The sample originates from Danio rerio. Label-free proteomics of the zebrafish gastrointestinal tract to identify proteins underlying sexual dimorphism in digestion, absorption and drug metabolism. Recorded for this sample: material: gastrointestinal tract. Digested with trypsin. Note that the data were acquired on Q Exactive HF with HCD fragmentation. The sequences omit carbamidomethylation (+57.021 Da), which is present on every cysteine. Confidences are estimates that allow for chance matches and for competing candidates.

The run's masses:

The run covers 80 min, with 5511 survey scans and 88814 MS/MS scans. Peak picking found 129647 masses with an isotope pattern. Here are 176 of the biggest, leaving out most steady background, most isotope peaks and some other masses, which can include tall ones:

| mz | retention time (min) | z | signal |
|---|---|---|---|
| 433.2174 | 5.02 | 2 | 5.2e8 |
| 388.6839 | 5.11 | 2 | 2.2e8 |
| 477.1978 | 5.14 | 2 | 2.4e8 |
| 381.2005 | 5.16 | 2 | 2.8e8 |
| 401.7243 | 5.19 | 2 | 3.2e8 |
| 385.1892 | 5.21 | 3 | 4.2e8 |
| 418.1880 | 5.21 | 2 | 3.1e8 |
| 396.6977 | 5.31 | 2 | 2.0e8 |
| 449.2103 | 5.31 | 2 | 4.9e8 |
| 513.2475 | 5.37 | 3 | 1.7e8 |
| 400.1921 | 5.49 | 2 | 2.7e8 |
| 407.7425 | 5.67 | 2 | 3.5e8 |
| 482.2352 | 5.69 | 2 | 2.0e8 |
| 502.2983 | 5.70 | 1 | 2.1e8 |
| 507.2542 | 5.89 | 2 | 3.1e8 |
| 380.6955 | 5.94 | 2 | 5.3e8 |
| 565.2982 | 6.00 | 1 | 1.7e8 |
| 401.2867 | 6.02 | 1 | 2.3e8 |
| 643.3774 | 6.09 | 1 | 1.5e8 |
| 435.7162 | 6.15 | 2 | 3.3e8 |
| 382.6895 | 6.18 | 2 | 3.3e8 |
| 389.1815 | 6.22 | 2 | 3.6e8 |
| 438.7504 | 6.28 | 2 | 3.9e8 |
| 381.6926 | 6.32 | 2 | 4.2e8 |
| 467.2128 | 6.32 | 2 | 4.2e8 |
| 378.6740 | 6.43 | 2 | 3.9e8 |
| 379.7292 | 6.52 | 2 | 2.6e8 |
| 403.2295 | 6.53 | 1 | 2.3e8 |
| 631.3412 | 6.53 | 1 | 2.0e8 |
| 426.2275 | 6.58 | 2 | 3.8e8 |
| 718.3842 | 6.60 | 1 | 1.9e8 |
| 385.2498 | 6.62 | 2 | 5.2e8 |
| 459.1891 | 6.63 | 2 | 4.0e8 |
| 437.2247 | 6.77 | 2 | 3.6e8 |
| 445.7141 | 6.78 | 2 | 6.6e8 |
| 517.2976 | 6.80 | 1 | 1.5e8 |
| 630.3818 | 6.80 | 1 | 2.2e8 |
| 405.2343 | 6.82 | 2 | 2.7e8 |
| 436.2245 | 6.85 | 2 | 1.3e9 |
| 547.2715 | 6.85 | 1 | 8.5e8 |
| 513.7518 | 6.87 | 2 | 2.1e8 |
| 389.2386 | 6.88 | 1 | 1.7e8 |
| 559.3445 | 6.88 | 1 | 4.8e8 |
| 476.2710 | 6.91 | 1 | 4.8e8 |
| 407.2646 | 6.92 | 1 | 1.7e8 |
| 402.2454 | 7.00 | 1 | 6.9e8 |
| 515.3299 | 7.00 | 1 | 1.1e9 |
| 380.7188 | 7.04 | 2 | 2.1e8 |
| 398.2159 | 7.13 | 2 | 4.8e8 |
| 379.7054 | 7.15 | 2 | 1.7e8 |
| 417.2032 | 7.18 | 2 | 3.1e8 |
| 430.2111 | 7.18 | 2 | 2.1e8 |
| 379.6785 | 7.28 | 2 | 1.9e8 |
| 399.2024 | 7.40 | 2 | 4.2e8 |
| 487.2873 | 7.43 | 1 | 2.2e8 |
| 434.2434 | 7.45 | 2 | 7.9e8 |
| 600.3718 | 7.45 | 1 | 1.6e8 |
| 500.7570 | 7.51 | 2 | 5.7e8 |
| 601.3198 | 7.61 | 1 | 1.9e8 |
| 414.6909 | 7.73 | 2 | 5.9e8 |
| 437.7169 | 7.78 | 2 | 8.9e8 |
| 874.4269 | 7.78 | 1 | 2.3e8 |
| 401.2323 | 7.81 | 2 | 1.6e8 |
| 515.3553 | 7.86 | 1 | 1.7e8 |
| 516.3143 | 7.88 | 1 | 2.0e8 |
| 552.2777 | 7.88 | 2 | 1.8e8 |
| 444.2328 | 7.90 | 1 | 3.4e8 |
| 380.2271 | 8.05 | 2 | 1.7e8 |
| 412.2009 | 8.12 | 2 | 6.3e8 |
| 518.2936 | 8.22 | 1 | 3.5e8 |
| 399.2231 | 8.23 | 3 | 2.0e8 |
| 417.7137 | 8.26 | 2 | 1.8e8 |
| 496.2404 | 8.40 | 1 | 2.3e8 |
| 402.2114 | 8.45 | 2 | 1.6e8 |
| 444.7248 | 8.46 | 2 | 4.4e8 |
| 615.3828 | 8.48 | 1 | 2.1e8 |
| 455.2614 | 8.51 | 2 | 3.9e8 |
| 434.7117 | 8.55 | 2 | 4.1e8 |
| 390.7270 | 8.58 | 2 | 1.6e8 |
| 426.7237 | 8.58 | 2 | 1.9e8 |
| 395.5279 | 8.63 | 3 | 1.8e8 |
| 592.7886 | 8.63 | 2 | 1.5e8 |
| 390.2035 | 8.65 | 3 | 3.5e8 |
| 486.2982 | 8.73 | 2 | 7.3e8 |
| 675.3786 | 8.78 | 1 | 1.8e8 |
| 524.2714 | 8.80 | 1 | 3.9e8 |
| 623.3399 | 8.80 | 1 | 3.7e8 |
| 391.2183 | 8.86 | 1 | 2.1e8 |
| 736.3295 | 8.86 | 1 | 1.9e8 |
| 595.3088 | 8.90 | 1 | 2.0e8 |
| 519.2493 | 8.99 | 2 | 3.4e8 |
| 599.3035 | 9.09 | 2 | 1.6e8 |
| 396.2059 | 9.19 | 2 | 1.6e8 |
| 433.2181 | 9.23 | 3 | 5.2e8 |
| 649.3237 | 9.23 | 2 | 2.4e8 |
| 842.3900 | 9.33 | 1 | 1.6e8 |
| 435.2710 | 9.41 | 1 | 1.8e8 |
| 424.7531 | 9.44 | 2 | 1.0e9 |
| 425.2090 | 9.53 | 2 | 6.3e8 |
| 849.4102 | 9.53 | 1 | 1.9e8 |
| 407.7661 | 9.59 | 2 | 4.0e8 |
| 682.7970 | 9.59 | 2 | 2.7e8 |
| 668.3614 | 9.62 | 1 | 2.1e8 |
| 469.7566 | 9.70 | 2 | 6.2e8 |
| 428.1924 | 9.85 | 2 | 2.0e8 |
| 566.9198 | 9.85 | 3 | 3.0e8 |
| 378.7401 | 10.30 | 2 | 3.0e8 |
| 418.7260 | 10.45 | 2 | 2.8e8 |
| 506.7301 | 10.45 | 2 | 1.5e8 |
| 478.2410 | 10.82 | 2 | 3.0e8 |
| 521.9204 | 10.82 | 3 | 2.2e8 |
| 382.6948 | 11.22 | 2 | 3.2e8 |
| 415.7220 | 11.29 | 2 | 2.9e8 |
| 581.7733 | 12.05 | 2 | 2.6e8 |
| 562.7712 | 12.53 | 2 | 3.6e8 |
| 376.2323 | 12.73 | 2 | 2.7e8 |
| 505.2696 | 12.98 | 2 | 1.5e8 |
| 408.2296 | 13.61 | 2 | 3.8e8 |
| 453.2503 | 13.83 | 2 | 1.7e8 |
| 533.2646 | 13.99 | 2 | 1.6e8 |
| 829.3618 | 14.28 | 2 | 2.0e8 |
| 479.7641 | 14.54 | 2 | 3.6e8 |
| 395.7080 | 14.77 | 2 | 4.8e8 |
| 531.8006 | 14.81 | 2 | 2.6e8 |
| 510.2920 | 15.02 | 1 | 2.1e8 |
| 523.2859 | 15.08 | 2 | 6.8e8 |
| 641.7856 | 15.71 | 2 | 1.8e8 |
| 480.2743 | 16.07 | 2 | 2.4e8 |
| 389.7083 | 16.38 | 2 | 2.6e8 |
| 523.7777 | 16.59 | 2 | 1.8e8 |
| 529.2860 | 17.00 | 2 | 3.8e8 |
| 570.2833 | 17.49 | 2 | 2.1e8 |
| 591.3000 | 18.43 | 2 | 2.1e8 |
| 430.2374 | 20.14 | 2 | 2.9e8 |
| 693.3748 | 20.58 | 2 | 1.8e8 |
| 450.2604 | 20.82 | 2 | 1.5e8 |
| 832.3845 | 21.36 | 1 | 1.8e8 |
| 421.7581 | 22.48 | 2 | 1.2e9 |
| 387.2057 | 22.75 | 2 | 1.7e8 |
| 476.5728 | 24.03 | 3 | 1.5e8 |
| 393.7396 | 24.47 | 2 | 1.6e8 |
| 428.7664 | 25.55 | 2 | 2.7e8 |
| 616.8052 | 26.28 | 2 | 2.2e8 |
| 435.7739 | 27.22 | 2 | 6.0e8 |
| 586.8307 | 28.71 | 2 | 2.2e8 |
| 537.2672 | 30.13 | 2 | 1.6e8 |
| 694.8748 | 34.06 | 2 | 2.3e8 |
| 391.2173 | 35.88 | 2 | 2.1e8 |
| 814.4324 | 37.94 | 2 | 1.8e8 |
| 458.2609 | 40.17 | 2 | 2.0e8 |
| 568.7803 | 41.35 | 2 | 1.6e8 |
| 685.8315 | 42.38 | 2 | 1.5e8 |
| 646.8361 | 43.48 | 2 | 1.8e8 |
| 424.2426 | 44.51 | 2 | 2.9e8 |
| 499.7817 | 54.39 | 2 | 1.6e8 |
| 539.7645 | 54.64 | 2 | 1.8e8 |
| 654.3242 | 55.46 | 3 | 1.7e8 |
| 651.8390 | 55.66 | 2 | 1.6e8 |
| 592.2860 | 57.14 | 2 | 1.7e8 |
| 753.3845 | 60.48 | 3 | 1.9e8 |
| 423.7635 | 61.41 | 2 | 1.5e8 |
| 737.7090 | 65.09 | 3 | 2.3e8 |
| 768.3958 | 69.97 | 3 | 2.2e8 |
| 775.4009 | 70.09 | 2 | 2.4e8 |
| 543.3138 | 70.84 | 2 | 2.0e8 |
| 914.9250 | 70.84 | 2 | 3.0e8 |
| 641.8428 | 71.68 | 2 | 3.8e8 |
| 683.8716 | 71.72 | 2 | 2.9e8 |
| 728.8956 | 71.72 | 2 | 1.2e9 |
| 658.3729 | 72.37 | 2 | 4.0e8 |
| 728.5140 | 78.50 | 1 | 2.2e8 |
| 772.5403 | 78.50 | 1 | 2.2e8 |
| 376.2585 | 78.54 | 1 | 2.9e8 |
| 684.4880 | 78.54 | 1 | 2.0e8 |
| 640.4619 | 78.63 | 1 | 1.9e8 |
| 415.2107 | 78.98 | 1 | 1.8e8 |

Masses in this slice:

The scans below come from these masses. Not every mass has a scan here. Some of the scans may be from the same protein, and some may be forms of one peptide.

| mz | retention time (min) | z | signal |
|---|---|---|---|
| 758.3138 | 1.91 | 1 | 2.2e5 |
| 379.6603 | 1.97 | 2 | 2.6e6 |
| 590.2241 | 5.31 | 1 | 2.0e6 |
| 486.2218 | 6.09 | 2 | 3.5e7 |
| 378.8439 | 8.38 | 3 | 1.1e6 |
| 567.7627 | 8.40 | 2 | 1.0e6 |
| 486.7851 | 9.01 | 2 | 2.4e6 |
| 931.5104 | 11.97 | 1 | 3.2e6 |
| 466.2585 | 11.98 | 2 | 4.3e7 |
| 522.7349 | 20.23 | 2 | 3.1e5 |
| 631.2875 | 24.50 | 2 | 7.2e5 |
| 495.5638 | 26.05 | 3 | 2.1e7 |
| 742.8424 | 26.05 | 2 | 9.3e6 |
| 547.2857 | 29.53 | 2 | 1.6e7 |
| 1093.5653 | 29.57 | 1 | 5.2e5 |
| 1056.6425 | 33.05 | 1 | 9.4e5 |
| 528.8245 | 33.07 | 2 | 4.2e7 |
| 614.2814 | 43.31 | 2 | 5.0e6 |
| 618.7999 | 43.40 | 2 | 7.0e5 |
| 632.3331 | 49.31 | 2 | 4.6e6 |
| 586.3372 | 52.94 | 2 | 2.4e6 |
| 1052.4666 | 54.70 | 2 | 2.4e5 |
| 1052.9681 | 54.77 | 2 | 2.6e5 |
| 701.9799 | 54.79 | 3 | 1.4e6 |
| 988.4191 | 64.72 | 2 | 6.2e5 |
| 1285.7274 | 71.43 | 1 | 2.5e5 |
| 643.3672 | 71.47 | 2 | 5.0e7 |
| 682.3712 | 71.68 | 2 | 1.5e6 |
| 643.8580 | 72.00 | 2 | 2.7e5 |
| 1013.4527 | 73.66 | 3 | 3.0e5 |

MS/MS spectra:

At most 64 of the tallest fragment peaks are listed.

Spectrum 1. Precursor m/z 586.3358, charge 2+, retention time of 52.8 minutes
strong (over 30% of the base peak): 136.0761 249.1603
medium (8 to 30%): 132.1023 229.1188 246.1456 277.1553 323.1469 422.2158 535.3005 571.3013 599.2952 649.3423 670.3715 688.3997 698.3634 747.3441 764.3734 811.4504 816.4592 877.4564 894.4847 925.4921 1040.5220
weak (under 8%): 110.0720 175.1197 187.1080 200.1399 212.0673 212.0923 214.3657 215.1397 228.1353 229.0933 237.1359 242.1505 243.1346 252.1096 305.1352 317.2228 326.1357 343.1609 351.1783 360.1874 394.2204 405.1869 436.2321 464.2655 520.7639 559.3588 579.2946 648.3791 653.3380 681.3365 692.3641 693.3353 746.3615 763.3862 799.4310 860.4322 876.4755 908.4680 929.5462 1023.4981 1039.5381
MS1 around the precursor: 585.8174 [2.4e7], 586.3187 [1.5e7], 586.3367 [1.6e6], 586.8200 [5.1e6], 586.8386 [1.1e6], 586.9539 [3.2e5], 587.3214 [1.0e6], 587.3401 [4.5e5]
Top candidate: ELLQESALIR
Reliability: likely
Protein: Heat shock protein 75 kDa, mitochondrial (trap1, A0A2R8RKV0), if the peptide is right
Explained peaks: 688.3997: y6, 816.4592: y7, 215.1397: a2, 929.5462: y8, 559.3588: y5, 243.1346: b2, 799.4310: y7-NH3, 175.1197: y1

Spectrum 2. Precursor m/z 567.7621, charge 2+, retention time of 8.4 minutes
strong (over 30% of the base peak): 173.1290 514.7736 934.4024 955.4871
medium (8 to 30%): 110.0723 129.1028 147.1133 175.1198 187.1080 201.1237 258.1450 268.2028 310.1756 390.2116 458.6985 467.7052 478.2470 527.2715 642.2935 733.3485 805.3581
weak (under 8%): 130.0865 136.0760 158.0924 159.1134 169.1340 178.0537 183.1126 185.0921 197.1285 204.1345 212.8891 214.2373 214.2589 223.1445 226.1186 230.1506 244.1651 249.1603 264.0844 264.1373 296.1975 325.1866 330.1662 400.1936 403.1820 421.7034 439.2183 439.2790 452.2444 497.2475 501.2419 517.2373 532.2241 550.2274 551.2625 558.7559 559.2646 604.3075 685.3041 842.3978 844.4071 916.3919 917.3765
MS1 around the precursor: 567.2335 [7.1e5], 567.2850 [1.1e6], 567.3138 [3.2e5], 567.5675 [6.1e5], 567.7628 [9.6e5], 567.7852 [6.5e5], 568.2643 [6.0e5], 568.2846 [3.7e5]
Top candidate: TVEYDHGTGR
Reliability: near certain
Protein: Mammalian ependymin-related protein 1 (epdr1, Q6DH25)
Explained peaks: 173.1290: a2, 934.4024: y8, 527.2715: y5, 201.1237: b2, 805.3581: y7, 175.1198: y1, 458.6985: y8-H2O++, 467.7052: y8++, 642.2935: y6, 390.2116: y4, 110.0723: imm H, 136.0760: imm Y, 330.1662: b3, 403.1820: y7++, 517.2373: y9++, 916.3919: y8-H2O, 558.7559: parent-H2O++, 183.1126: b2-H2O, 264.1373: y5++, 917.3765: y8-NH3, 158.0924: y1-NH3

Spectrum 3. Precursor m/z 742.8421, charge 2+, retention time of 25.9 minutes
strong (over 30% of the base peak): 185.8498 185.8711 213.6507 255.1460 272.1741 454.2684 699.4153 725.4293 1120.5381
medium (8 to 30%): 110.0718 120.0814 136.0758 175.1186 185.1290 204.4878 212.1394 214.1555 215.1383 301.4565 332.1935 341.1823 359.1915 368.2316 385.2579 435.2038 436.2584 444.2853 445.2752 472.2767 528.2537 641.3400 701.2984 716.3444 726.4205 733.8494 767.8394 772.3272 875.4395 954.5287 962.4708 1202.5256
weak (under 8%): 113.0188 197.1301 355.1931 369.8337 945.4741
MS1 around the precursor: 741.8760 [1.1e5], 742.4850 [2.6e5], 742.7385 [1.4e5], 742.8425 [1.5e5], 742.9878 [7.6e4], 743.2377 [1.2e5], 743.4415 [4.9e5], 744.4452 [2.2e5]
Top candidate: GSGYGTSSFITHDR
Reliability: very likely
Protein: Meprin A subunit (mep1ba, B8JKC0)
Explained peaks: 1120.5381: y10, 136.0758: imm Y, 175.1186: y1, 528.2537: y4, 962.4708: y8, 875.4395: y7, 110.0718: imm H, 641.3400: y5, 120.0814: imm F

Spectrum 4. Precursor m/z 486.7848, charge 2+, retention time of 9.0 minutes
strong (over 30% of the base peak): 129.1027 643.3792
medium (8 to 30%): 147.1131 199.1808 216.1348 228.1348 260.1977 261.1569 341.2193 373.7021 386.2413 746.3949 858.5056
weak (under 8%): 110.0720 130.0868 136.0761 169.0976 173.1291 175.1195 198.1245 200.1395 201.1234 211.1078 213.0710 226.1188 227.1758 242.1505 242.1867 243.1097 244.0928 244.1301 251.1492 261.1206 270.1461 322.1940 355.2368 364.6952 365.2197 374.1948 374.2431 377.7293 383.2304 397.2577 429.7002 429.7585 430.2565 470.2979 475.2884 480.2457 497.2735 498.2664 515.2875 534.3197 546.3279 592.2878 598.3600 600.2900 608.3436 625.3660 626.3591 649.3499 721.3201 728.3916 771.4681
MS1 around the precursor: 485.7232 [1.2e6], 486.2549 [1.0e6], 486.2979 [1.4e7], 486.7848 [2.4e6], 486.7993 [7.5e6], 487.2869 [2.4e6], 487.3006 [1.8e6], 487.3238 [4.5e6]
Top candidate: IIPDHHLK
Reliability: near certain
Protein: Valine--tRNA ligase (vars1, F1Q740)
Explained peaks: 129.1027: y1-H2O, 199.1808: a2, 746.3949: y6, 147.1131: y1, 260.1977: y2, 373.7021: y6++, 130.0868: y1-NH3, 227.1758: b2, 534.3197: y4, 110.0720: imm H, 364.6952: y6-H2O++, 600.2900: int PDHHL, 397.2577: y3, 728.3916: y6-H2O, 242.1867: y2-H2O, 649.3499: y5
Further peaks fit a co-eluting peptide: LSKPATLNK, charge 2, m/z 486.30; its peaks: 201.1234: b2, 261.1569: y2, 374.2431: y3, 475.2884: y4, 546.3279: y5, 598.3600: b6, 643.3792: y6, 858.5056: y8

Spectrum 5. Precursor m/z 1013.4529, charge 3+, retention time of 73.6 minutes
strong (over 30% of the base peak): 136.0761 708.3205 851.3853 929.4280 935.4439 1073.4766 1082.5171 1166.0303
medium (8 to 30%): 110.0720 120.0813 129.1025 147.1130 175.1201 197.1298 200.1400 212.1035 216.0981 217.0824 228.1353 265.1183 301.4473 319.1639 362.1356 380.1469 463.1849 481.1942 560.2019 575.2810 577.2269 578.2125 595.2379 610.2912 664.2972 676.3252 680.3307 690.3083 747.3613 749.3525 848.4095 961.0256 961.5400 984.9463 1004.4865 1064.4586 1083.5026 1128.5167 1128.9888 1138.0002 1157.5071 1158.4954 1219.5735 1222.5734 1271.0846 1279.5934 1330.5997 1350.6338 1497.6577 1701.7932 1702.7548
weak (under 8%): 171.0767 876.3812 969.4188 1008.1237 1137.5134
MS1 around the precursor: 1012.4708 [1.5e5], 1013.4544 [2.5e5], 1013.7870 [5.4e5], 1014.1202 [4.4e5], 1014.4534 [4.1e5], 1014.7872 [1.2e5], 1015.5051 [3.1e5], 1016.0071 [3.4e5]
Top candidate: TDYTNLGQCQGVGFFMHFSTATGAQGDK
Reliability: near certain
Protein: Meprin A subunit (mep1ba, B8JKC0)
Explained peaks: 1166.0303: y22++, 136.0761: imm Y, 1073.4766: y20++, 935.4439: y10, 851.3853: y16++, 1082.5171: y11, 708.3205: b6, 929.4280: y18++, 1222.5734: y23++, 1701.7932: y16, 1219.5735: y12, 1279.5934: y24++, 380.1469: b3, 1157.5071: y22-NH3++, 676.3252: y7, 575.2810: y6, 147.1130: y1, 690.3083: b6-H2O, 217.0824: b2, 984.9463: y19-NH3++, 1128.9888: y21-NH3++, 1497.6577: y14, 216.0981: int TN, 578.2125: b5-NH3, 747.3613: y8, 110.0720: imm H, 481.1942: b4, 848.4095: y9, 319.1639: y3, 577.2269: b5-H2O, 200.1400: int NL-CO, 120.0813: imm F, 129.1025: y1-H2O, 610.2912: y12++, 1350.6338: y13, 1128.5167: y21-H2O++, 680.3307: a6, 595.2379: b5, 463.1849: b4-H2O, 1138.0002: b20-NH3++, 265.1183: int YT, 1064.4586: y20-H2O++, 362.1356: b3-H2O, 228.1353: int NL, 1271.0846: y24-NH3++, 749.3525: y14++, 1137.5134: y21++, 876.3812: b8-NH3

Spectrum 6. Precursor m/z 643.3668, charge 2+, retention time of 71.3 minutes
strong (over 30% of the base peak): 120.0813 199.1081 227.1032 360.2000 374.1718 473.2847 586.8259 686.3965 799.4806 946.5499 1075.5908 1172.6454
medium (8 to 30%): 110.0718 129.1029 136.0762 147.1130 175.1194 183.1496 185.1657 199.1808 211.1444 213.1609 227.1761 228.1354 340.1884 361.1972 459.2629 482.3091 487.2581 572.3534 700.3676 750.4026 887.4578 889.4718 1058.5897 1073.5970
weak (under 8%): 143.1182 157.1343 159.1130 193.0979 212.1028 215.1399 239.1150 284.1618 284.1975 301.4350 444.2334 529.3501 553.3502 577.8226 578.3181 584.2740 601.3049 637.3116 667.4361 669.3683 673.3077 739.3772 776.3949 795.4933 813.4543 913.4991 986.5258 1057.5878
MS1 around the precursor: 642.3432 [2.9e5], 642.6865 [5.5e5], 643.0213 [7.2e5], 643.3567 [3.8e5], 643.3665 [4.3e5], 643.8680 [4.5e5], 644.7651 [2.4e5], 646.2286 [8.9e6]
Top candidate: IPEFLNVIGQR
Reliability: near certain
Protein: Meprin A subunit (mep1ba, B8JKC0)
Explained peaks: 946.5499: y8, 586.8259: y10++, 227.1032: int PE, 1075.5908: y9, 686.3965: y6, 799.4806: y7, 473.2847: y4, 374.1718: int PEF, 199.1081: int PE-CO, 360.2000: y3, 1172.6454: y10, 120.0813: imm F, 175.1194: y1, 183.1496: a2, 572.3534: y5, 211.1444: b2, 487.2581: b4, 459.2629: a4, 340.1884: b3, 700.3676: int PEFLNV, 185.1657: int VI-CO, 213.1609: int VI, 228.1354: int LN, 578.3181: y10-NH3++, 577.8226: y10-H2O++, 813.4543: b7, 1057.5878: y9-H2O, 669.3683: y6-NH3

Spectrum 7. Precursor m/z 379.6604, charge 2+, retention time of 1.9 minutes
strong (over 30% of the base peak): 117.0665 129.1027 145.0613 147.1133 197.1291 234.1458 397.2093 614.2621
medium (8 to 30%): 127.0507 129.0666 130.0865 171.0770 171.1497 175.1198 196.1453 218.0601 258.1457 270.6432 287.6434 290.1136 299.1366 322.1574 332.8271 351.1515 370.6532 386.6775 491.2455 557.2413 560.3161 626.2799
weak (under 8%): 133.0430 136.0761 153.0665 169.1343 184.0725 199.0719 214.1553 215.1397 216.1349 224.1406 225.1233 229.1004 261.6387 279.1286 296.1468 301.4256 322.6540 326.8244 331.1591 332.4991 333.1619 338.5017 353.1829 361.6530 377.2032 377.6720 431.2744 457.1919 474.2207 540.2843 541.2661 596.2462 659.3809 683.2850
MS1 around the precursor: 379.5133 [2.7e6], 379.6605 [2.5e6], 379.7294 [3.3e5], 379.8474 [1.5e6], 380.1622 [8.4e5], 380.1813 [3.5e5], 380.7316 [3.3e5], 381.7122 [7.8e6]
Top candidate: GSGCYSK
Reliability: very likely
Protein: Meprin A subunit (mep1ba, B8JKC0)
Explained peaks: 614.2621: y5, 117.0665: a2, 145.0613: b2, 129.1027: y1-H2O, 147.1133: y1, 234.1458: y2, 397.2093: y3, 557.2413: y4, 130.0865: y1-NH3, 218.0601: int GC, 351.1515: y6++, 370.6532: parent-H2O++, 127.0507: b2-H2O, 216.1349: y2-H2O, 136.0761: imm Y, 133.0430: imm C(cam), 683.2850: y6-H2O, 184.0725: b3-H2O, 596.2462: y5-H2O

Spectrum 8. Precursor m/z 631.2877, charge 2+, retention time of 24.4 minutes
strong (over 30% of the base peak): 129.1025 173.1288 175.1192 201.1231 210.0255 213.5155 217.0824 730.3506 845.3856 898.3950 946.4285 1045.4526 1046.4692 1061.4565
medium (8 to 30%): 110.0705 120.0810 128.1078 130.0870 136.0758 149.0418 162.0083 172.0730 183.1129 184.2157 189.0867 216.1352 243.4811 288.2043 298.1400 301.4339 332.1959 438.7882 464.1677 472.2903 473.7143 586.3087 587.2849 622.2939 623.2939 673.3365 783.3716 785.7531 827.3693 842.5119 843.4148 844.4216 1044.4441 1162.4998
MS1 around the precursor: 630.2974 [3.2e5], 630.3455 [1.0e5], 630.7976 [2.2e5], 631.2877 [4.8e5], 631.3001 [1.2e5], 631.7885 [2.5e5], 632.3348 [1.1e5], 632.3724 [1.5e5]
Top candidate: VTDTDGSTFYR
Reliability: near certain
Protein: Meprin A subunit (mep1ba, B8JKC0)
Explained peaks: 1061.4565: y9, 845.3856: y7, 946.4285: y8, 730.3506: y6, 173.1288: a2, 201.1231: b2, 175.1192: y1, 217.0824: int TD, 189.0867: int ST, 1162.4998: y10, 298.1400: b3-H2O, 586.3087: y4, 673.3365: y5, 136.0758: imm Y, 120.0810: imm F, 183.1129: b2-H2O, 473.7143: y8++, 827.3693: y7-H2O, 1044.4441: y9-NH3, 622.2939: parent-H2O++

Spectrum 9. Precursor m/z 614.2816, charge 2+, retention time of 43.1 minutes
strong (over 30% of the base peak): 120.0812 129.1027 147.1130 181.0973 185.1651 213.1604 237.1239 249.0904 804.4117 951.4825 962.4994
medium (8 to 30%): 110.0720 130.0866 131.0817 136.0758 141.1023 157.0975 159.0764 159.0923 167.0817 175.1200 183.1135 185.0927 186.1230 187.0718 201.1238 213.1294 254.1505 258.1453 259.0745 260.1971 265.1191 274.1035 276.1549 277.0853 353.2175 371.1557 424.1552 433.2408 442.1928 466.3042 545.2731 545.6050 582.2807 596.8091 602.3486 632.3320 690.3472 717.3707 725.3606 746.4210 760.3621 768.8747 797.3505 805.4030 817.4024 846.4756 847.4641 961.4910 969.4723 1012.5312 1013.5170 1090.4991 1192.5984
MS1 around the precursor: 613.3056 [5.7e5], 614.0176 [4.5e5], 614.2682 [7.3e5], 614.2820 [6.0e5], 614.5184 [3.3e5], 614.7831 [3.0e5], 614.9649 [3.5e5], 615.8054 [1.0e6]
Top candidate: M[+15.9949]EFSDNDLLK
Reliability: near certain
Protein: Meprin A subunit (mep1ba, B8JKC0)
Explained peaks: 951.4825: y8, 804.4117: y7, 147.1130: y1, 129.1027: y1-H2O, 249.0904: a2, 120.0812: imm F, 277.0853: b2, 130.0866: y1-NH3, 582.2807: parent-CH4SO++, 260.1971: y2, 717.3707: y6, 259.0745: b2-H2O, 424.1552: b3, 602.3486: y5

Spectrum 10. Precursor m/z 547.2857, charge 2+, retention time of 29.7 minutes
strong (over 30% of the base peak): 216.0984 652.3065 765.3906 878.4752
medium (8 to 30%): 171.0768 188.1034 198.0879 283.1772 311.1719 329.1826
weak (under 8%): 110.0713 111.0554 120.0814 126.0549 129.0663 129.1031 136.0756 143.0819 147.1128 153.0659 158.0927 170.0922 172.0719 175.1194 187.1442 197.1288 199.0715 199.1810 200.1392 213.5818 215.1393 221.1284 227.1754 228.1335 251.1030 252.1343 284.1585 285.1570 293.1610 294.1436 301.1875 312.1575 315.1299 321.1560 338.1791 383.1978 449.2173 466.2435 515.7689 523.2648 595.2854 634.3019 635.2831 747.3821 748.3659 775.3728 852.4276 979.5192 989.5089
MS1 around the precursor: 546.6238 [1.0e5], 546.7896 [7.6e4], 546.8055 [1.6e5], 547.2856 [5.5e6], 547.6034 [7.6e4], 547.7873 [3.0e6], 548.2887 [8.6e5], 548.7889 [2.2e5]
Top candidate: NTILGEQYR
Reliability: near certain
Protein: Meprin A subunit (mep1ba, B8JKC0)
Explained peaks: 765.3906: y6, 652.3065: y5, 878.4752: y7, 216.0984: b2, 188.1034: a2, 311.1719: b3-H2O, 198.0879: b2-H2O, 329.1826: b3, 466.2435: y3, 175.1194: y1, 187.1442: int TI-CO, 595.2854: y4, 301.1875: a3, 199.1810: int IL-CO, 748.3659: y6-NH3, 215.1393: int TI, 197.1288: int TI-H2O, 312.1575: b3-NH3, 338.1791: y2, 635.2831: y5-NH3, 321.1560: y2-NH3, 136.0756: imm Y, 227.1754: int IL, 383.1978: y6++, 199.0715: b2-NH3, 158.0927: y1-NH3, 315.1299: int GEQ, 747.3821: y6-H2O, 979.5192: y8, 449.2173: y3-NH3, 634.3019: y5-H2O

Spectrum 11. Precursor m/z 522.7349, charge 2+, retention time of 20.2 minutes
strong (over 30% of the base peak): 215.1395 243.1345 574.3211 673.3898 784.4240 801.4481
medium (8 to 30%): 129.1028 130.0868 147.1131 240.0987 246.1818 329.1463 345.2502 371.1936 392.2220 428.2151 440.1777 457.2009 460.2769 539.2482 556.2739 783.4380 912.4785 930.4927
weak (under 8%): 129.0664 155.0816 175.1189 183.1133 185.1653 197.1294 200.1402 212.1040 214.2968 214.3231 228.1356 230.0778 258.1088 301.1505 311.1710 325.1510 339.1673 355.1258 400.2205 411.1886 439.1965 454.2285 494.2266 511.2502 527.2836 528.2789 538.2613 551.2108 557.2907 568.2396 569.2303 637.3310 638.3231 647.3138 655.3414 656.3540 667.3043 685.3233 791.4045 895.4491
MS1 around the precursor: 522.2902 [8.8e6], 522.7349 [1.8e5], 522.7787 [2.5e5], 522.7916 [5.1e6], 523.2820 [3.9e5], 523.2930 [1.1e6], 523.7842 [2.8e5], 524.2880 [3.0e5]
Top candidate: EGADAFYSGK
Reliability: likely
Protein: Glutathione hydrolase 5 proenzyme (ggt5b, A0AA52K7H2), if the peptide is right
Explained peaks: 147.1131: y1, 240.0987: b3-H2O, 130.0868: y1-NH3, 129.1028: y1-H2O, 258.1088: b3, 301.1505: y5++, 355.1258: b4-H2O, 454.2285: y4

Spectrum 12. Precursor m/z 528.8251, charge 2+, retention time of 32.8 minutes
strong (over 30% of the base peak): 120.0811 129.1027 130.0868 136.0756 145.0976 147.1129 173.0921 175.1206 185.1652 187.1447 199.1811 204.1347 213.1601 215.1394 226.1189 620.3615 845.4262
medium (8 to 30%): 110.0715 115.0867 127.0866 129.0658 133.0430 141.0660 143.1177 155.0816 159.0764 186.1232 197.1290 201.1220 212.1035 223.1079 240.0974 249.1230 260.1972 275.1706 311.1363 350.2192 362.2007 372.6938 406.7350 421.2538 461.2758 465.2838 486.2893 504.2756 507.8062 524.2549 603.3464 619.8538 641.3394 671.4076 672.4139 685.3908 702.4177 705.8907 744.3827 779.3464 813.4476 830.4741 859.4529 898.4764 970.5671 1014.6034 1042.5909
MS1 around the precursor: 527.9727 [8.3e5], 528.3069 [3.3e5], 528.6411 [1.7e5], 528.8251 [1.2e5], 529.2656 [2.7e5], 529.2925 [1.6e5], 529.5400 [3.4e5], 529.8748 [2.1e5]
Top candidate: LIQQISGGLK
Reliability: near certain
Protein: Meprin A subunit (mep1ba, B8JKC0)
Explained peaks: 129.1027: y1-H2O, 147.1129: y1, 199.1811: a2, 130.0868: y1-NH3, 830.4741: y8, 461.2758: y5, 406.7350: y8-H2O++, 813.4476: y8-NH3, 702.4177: y7, 685.3908: y7-NH3, 260.1972: y2, 465.2838: b4-H2O

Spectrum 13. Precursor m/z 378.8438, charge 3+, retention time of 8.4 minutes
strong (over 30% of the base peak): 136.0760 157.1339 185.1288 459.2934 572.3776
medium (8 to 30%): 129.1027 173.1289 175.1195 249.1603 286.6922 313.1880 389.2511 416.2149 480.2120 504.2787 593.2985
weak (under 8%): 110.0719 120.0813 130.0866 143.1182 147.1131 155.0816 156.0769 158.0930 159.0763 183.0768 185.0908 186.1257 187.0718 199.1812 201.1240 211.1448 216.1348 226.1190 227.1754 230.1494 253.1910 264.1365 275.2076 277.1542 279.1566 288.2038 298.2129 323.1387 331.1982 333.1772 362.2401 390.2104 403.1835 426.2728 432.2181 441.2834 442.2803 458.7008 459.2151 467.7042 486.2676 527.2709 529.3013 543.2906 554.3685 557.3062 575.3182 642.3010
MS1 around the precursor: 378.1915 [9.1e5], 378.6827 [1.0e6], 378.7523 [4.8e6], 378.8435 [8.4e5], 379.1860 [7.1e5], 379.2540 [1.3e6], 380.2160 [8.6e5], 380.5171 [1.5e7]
The same neutral mass as scan 2, at another charge and at about the same time. Shared peaks include scan 2's b2, y1, y4, y5, y5++, y6, y7++ and y8++.
Top candidate: TVEYDHGTGR
Reliability: very likely
Protein: Mammalian ependymin-related protein 1 (epdr1, Q6DH25)
Explained peaks: 136.0760: imm Y, 175.1195: y1, 173.1289: a2, 110.0719: imm H, 458.7008: y8-H2O++, 390.2104: y4, 264.1365: y5++, 642.3010: y6, 467.7042: y8++, 527.2709: y5, 201.1240: b2, 158.0930: y1-NH3, 403.1835: y7++

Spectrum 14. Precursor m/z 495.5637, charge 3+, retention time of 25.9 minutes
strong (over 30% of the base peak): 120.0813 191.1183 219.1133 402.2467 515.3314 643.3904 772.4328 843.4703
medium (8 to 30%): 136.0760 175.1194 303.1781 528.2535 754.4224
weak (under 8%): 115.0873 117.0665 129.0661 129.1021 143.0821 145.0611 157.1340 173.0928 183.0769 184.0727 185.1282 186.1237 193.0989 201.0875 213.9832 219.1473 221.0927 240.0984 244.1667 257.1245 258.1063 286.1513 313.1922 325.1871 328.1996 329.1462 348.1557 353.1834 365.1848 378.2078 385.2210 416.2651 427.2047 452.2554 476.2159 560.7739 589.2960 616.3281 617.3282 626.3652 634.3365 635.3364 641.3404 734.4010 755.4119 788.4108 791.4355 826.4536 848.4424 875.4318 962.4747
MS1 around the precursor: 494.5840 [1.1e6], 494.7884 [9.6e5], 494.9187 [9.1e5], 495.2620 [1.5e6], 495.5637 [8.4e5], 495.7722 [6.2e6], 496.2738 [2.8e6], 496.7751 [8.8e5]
The same neutral mass as scan 3, in a different charge state and at about the same time. The peaks in common include scan 3's y1, y4, y5, y7 and y8.
Top candidate: GSGYGTSSFITHDR
Reliability: near certain
Protein: Meprin A subunit (mep1ba, B8JKC0)
Explained peaks: 120.0813: imm F, 175.1194: y1, 136.0760: imm Y, 528.2535: y4, 641.3404: y5, 560.7739: y10++, 145.0611: b2, 117.0665: a2, 788.4108: y6, 962.4747: y8, 184.0727: b3-H2O, 427.2047: y3, 875.4318: y7
Further peaks fit a co-eluting peptide: FAEQLVQR, charge 2, m/z 495.77; its peaks: 219.1133: b2, 303.1781: y2, 348.1557: b3, 402.2467: y3, 476.2159: b4, 515.3314: y4, 589.2960: b5, 643.3904: y5, 772.4328: y6, 843.4703: y7

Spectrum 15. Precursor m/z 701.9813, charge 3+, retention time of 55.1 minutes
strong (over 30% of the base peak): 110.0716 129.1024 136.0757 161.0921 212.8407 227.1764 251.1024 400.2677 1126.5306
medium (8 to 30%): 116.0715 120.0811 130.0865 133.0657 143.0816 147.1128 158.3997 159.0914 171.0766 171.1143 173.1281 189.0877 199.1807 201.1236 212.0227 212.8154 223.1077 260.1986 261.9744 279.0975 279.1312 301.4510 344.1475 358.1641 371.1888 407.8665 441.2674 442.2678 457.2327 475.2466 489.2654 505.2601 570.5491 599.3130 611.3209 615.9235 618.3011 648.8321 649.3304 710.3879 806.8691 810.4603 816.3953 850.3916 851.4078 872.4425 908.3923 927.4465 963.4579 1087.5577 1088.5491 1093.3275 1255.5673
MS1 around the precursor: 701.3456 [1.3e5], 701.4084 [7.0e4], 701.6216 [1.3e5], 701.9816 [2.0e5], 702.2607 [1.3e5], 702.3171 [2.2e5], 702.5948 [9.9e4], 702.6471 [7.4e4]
Top candidate: TSTDSSGNVEYFWDDPRK
Reliability: near certain
Protein: Meprin A subunit (mep1ba, B8JKC0)
Explained peaks: 400.2677: y3, 136.0757: imm Y, 129.1024: y1-H2O, 161.0921: a2, 1126.5306: y8, 189.0877: b2, 147.1128: y1, 120.0811: imm F, 1255.5673: y9, 159.0914: imm W, 816.3953: y6, 963.4579: y7, 130.0865: y1-NH3, 806.8691: y13++, 850.3916: y14++, 171.0766: b2-H2O

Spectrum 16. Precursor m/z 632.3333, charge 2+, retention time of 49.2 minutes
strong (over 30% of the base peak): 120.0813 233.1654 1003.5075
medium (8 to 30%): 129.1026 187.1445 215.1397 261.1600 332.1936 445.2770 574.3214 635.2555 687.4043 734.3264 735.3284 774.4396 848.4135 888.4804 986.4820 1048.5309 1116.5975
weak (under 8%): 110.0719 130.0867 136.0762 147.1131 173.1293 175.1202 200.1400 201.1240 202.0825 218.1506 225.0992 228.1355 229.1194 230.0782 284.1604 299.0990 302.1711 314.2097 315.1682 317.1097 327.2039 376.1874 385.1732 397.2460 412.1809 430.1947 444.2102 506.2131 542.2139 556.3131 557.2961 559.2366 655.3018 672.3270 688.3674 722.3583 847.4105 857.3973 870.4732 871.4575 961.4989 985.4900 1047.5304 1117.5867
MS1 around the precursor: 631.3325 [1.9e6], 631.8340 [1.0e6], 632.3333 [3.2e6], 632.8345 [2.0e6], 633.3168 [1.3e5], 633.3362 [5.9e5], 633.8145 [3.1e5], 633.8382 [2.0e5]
Top candidate: FLDNSLEINAK
Reliability: near certain
Protein: Meprin A subunit (mep1ba, B8JKC0)
Explained peaks: 120.0813: imm F, 233.1654: a2, 1003.5075: y9, 261.1600: b2, 888.4804: y8, 332.1936: y3, 445.2770: y4, 687.4043: y6, 574.3214: y5, 774.4396: y7, 986.4820: y9-NH3, 129.1026: y1-H2O, 1116.5975: y10, 376.1874: b3, 201.1240: y2-NH3, 315.1682: y3-NH3, 147.1131: y1, 218.1506: y2, 985.4900: y9-H2O, 228.1355: int IN, 299.0990: int DNS-H2O, 130.0867: y1-NH3, 200.1400: y2-H2O, 871.4575: y8-NH3, 230.0782: int DN, 317.1097: int DNS, 557.2961: y5-NH3, 444.2102: int NSLE, 229.1194: int LD, 870.4732: y8-H2O, 202.0825: int NS, 430.1947: int LDNS, 556.3131: y5-H2O

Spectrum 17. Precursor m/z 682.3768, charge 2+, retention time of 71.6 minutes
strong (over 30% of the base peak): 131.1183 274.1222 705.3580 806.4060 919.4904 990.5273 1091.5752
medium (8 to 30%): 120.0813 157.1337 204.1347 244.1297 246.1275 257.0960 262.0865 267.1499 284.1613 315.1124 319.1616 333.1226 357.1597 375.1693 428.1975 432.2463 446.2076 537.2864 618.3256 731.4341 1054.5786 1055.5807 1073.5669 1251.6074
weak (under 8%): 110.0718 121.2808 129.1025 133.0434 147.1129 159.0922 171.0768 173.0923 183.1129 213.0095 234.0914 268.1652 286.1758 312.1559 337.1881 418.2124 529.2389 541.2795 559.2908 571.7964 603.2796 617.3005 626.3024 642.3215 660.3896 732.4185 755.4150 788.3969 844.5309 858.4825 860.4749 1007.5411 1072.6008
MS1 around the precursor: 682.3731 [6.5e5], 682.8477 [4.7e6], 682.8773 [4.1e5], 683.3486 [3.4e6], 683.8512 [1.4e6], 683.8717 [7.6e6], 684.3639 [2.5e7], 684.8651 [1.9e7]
Top candidate: SGVLFQIEEITK
Reliability: very likely
Protein: Mammalian ependymin-related protein 1 (epdr1, Q6DH25)
Explained peaks: 990.5273: y8-NH3, 120.0813: imm F, 244.1297: b3, 129.1025: y1-H2O, 1007.5411: y8, 147.1129: y1, 860.4749: y7, 732.4185: y6

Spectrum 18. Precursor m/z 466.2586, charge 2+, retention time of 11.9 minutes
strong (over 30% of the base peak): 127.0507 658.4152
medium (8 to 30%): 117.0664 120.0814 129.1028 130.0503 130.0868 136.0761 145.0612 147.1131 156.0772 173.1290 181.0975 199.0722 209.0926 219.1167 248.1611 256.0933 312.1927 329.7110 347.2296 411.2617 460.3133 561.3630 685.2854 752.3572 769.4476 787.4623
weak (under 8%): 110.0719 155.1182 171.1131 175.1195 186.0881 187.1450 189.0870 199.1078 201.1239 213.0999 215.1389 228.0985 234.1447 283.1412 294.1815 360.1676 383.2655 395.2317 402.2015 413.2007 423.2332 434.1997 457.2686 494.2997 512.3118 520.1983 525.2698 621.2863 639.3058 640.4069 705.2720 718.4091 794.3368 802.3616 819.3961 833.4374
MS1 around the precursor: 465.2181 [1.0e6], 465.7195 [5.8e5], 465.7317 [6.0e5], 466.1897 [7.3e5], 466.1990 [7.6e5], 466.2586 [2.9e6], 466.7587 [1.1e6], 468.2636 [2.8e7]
Top candidate: GSEPTIVTK
Reliability: near certain
Protein: Meprin A subunit (mep1ba, B8JKC0)
Explained peaks: 658.4152: y6, 127.0507: b2-H2O, 129.1028: y1-H2O, 329.7110: y6++, 256.0933: b3-H2O, 347.2296: y3, 147.1131: y1, 248.1611: y2, 145.0612: b2, 312.1927: int PTI, 561.3630: y5, 117.0664: a2, 181.0975: int PT-H2O, 411.2617: int PTIV, 460.3133: y4, 130.0868: y1-NH3, 769.4476: y7-H2O, 173.1290: int VT-CO, 787.4623: y7, 199.1078: int PT, 187.1450: int TI-CO, 294.1815: int PTI-H2O, 512.3118: int PTIVT, 640.4069: y6-H2O, 201.1239: int VT, 171.1131: int PT-CO, 215.1389: int TI

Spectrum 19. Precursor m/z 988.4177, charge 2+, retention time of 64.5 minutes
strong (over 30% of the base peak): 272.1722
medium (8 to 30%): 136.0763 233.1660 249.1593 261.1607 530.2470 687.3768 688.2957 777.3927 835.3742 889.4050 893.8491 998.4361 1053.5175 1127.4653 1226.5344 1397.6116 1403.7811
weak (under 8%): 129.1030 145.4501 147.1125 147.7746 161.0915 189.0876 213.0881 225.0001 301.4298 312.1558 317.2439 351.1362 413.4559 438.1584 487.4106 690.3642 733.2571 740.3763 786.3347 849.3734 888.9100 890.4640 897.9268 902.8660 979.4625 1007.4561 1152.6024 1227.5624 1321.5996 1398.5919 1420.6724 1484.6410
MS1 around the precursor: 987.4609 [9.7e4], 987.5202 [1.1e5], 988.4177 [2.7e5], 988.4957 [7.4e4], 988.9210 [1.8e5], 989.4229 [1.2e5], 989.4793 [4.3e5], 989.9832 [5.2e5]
Against scan 15, the neutral mass is about 128.10 Da lighter. Recurring here: that scan's b2. Moved by the same mass: scan 15's y3 to 272.1722 (y2 here), y6 to 688.2957 (y5 here), y7 to 835.3742 (y6 here), y8 to 998.4361 (y7 here), y9 to 1127.4653 (y8 here).
Top candidate: TSTDSSGNVEYFWDDPR
Reliability: near certain
Protein: Meprin A subunit (mep1ba, B8JKC0)
Explained peaks: 272.1722: y2, 1127.4653: y8, 835.3742: y6, 998.4361: y7, 1226.5344: y9, 688.2957: y5, 1397.6116: y11, 136.0763: imm Y, 189.0876: b2, 1484.6410: y12, 849.3734: b9, 213.0881: int DP, 161.0915: a2, 733.2571: b8-NH3, 786.3347: y13++

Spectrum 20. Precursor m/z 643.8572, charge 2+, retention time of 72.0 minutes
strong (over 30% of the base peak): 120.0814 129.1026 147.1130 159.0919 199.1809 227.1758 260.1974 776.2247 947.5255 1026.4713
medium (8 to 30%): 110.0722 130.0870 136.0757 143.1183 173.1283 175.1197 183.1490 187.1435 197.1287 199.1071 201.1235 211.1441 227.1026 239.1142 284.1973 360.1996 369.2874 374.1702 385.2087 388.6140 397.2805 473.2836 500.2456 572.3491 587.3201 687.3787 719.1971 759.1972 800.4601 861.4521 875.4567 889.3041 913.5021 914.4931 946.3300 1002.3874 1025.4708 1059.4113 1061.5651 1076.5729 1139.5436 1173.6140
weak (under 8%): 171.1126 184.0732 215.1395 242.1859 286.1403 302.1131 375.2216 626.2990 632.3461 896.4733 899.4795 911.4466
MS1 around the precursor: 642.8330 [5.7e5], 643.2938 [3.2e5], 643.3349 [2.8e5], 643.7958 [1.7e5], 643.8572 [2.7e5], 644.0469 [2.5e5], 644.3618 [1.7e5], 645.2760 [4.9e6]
Against scan 6, the neutral mass is about 0.98 Da heavier. Recurring here: scan 6's b2, y1, y3, y4 and y5. Shifted by that mass: scan 6's y6 to 687.3787, y7 to 800.4601, y8 to 947.5255, y9 to 1076.5729, y10 to 1173.6140.
Top candidate: IPEFLN[+0.9840]VIGQR
Reliability: near certain
Protein: Meprin A subunit (mep1ba, B8JKC0)
Explained peaks: 120.0814: imm F, 947.5255: y8, 587.3201: y10++, 687.3787: y6, 1076.5729: y9, 800.4601: y7, 175.1197: y1, 1173.6140: y10, 211.1441: b2, 360.1996: y3, 572.3491: y5, 473.2836: y4, 183.1490: a2

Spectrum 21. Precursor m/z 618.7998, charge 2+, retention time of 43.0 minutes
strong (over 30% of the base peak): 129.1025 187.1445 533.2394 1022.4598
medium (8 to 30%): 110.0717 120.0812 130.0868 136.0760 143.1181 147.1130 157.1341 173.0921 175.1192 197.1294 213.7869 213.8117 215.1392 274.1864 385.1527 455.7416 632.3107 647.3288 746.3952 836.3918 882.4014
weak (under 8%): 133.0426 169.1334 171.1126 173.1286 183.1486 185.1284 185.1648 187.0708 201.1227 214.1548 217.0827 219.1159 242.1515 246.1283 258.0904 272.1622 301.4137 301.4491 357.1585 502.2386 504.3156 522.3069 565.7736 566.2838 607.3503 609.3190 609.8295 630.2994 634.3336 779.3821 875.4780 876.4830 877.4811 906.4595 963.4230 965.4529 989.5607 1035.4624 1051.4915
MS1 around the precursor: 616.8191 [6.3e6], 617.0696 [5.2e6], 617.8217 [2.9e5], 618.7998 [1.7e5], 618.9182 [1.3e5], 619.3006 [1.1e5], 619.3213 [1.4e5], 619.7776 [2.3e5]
Top candidate: TLGEGFVPCEK
Reliability: near certain
Protein: Valine--tRNA ligase (vars1, F1Q740)
Explained peaks: 187.1445: a2, 533.2394: y4, 1022.4598: y9, 129.1025: y1-H2O, 147.1130: y1, 836.3918: y7, 215.1392: b2, 120.0812: imm F, 197.1294: b2-H2O, 143.1181: int LG-CO, 632.3107: y5, 130.0868: y1-NH3, 357.1585: int VPC, 272.1622: b3, 258.0904: int PC, 133.0426: imm C(cam), 779.3821: y6, 171.1126: int LG, 965.4529: y8, 187.0708: int GE

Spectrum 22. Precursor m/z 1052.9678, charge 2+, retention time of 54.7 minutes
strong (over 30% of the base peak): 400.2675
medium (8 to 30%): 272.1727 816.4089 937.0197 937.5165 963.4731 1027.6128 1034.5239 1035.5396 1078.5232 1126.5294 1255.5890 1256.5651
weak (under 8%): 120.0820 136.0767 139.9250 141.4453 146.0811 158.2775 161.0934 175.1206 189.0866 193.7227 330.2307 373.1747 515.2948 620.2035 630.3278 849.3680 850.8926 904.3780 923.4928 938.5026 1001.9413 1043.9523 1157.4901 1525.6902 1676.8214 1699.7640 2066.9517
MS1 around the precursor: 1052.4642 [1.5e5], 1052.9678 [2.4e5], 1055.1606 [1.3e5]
Top candidate: TSTDSSGNVEYFWDDPRK picked at isotope +1
Reliability: near certain
Protein: Meprin A subunit (mep1ba, B8JKC0)
Explained peaks: 400.2675: y3, 1255.5890: y9, 816.4089: y6, 1126.5294: y8, 963.4731: y7, 1043.9523: parent-NH3++, 849.3680: b9, 515.2948: y4, 1001.9413: y17++, 120.0820: imm F, 630.3278: y5, 1525.6902: y12, 136.0767: imm Y, 1699.7640: y14, 189.0866: b2, 161.0934: a2

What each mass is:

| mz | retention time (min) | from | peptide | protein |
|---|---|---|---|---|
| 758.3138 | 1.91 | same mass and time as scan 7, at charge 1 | GSGCYSK | mep1ba |
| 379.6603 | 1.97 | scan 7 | GSGCYSK | mep1ba |
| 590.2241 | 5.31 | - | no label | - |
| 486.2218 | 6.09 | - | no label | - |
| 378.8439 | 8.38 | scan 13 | TVEYDHGTGR | epdr1 |
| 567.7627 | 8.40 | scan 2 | TVEYDHGTGR | epdr1 |
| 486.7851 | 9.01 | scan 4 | IIPDHHLK | vars1 |
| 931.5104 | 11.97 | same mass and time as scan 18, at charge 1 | GSEPTIVTK | mep1ba |
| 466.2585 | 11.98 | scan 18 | GSEPTIVTK | mep1ba |
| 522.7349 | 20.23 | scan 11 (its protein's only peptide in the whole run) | EGADAFYSGK (uncertain) | ggt5b, if the peptide is right (rests on one peptide) |
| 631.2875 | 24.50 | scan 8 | VTDTDGSTFYR | mep1ba |
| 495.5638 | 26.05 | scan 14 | GSGYGTSSFITHDR | mep1ba |
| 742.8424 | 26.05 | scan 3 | GSGYGTSSFITHDR | mep1ba |
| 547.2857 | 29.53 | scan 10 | NTILGEQYR | mep1ba |
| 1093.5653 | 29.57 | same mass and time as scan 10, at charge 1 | NTILGEQYR | mep1ba |
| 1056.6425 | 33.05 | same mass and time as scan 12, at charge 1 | LIQQISGGLK | mep1ba |
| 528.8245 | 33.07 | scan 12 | LIQQISGGLK | mep1ba |
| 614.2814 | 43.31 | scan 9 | M[+15.9949]EFSDNDLLK | mep1ba |
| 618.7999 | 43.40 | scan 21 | TLGEGFVPCEK | vars1 |
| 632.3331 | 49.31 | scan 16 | FLDNSLEINAK | mep1ba |
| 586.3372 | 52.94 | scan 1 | ELLQESALIR (uncertain) | trap1, if the peptide is right |
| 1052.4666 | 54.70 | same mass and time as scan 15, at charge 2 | TSTDSSGNVEYFWDDPRK | mep1ba |
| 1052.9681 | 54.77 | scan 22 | TSTDSSGNVEYFWDDPRK picked at isotope +1 | mep1ba |
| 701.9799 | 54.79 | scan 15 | TSTDSSGNVEYFWDDPRK | mep1ba |
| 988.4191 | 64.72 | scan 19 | TSTDSSGNVEYFWDDPR | mep1ba |
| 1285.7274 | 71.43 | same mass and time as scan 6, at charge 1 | IPEFLNVIGQR | mep1ba |
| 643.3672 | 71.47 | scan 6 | IPEFLNVIGQR | mep1ba |
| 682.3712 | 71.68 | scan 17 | SGVLFQIEEITK | epdr1 |
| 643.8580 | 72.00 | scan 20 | IPEFLN[+0.9840]VIGQR | mep1ba |
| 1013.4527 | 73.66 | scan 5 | TDYTNLGQCQGVGFFMHFSTATGAQGDK | mep1ba |

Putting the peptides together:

- Scans 2, 13 and 17: 2 peptides of Mammalian ependymin-related protein 1 (epdr1, Q6DH25). These scans cover residues 36-45 and 84-95 of its 206 residues.
- Scans 3, 5, 6, 7, 8, 9, 10, 12, 14, 15, 16, 18, 19, 20 and 22: 12 peptides of Meprin A subunit (mep1ba, B8JKC0). These scans cover residues 65-73, 81-91, 124-130, 222-251, 300-327, 376-385, 534-551 and 556-580 of its 677 residues.
- Scans 4 and 21: 2 peptides of Valine--tRNA ligase (vars1, F1Q740). These scans cover residues 703-710 and 966-976 of its 1271 residues.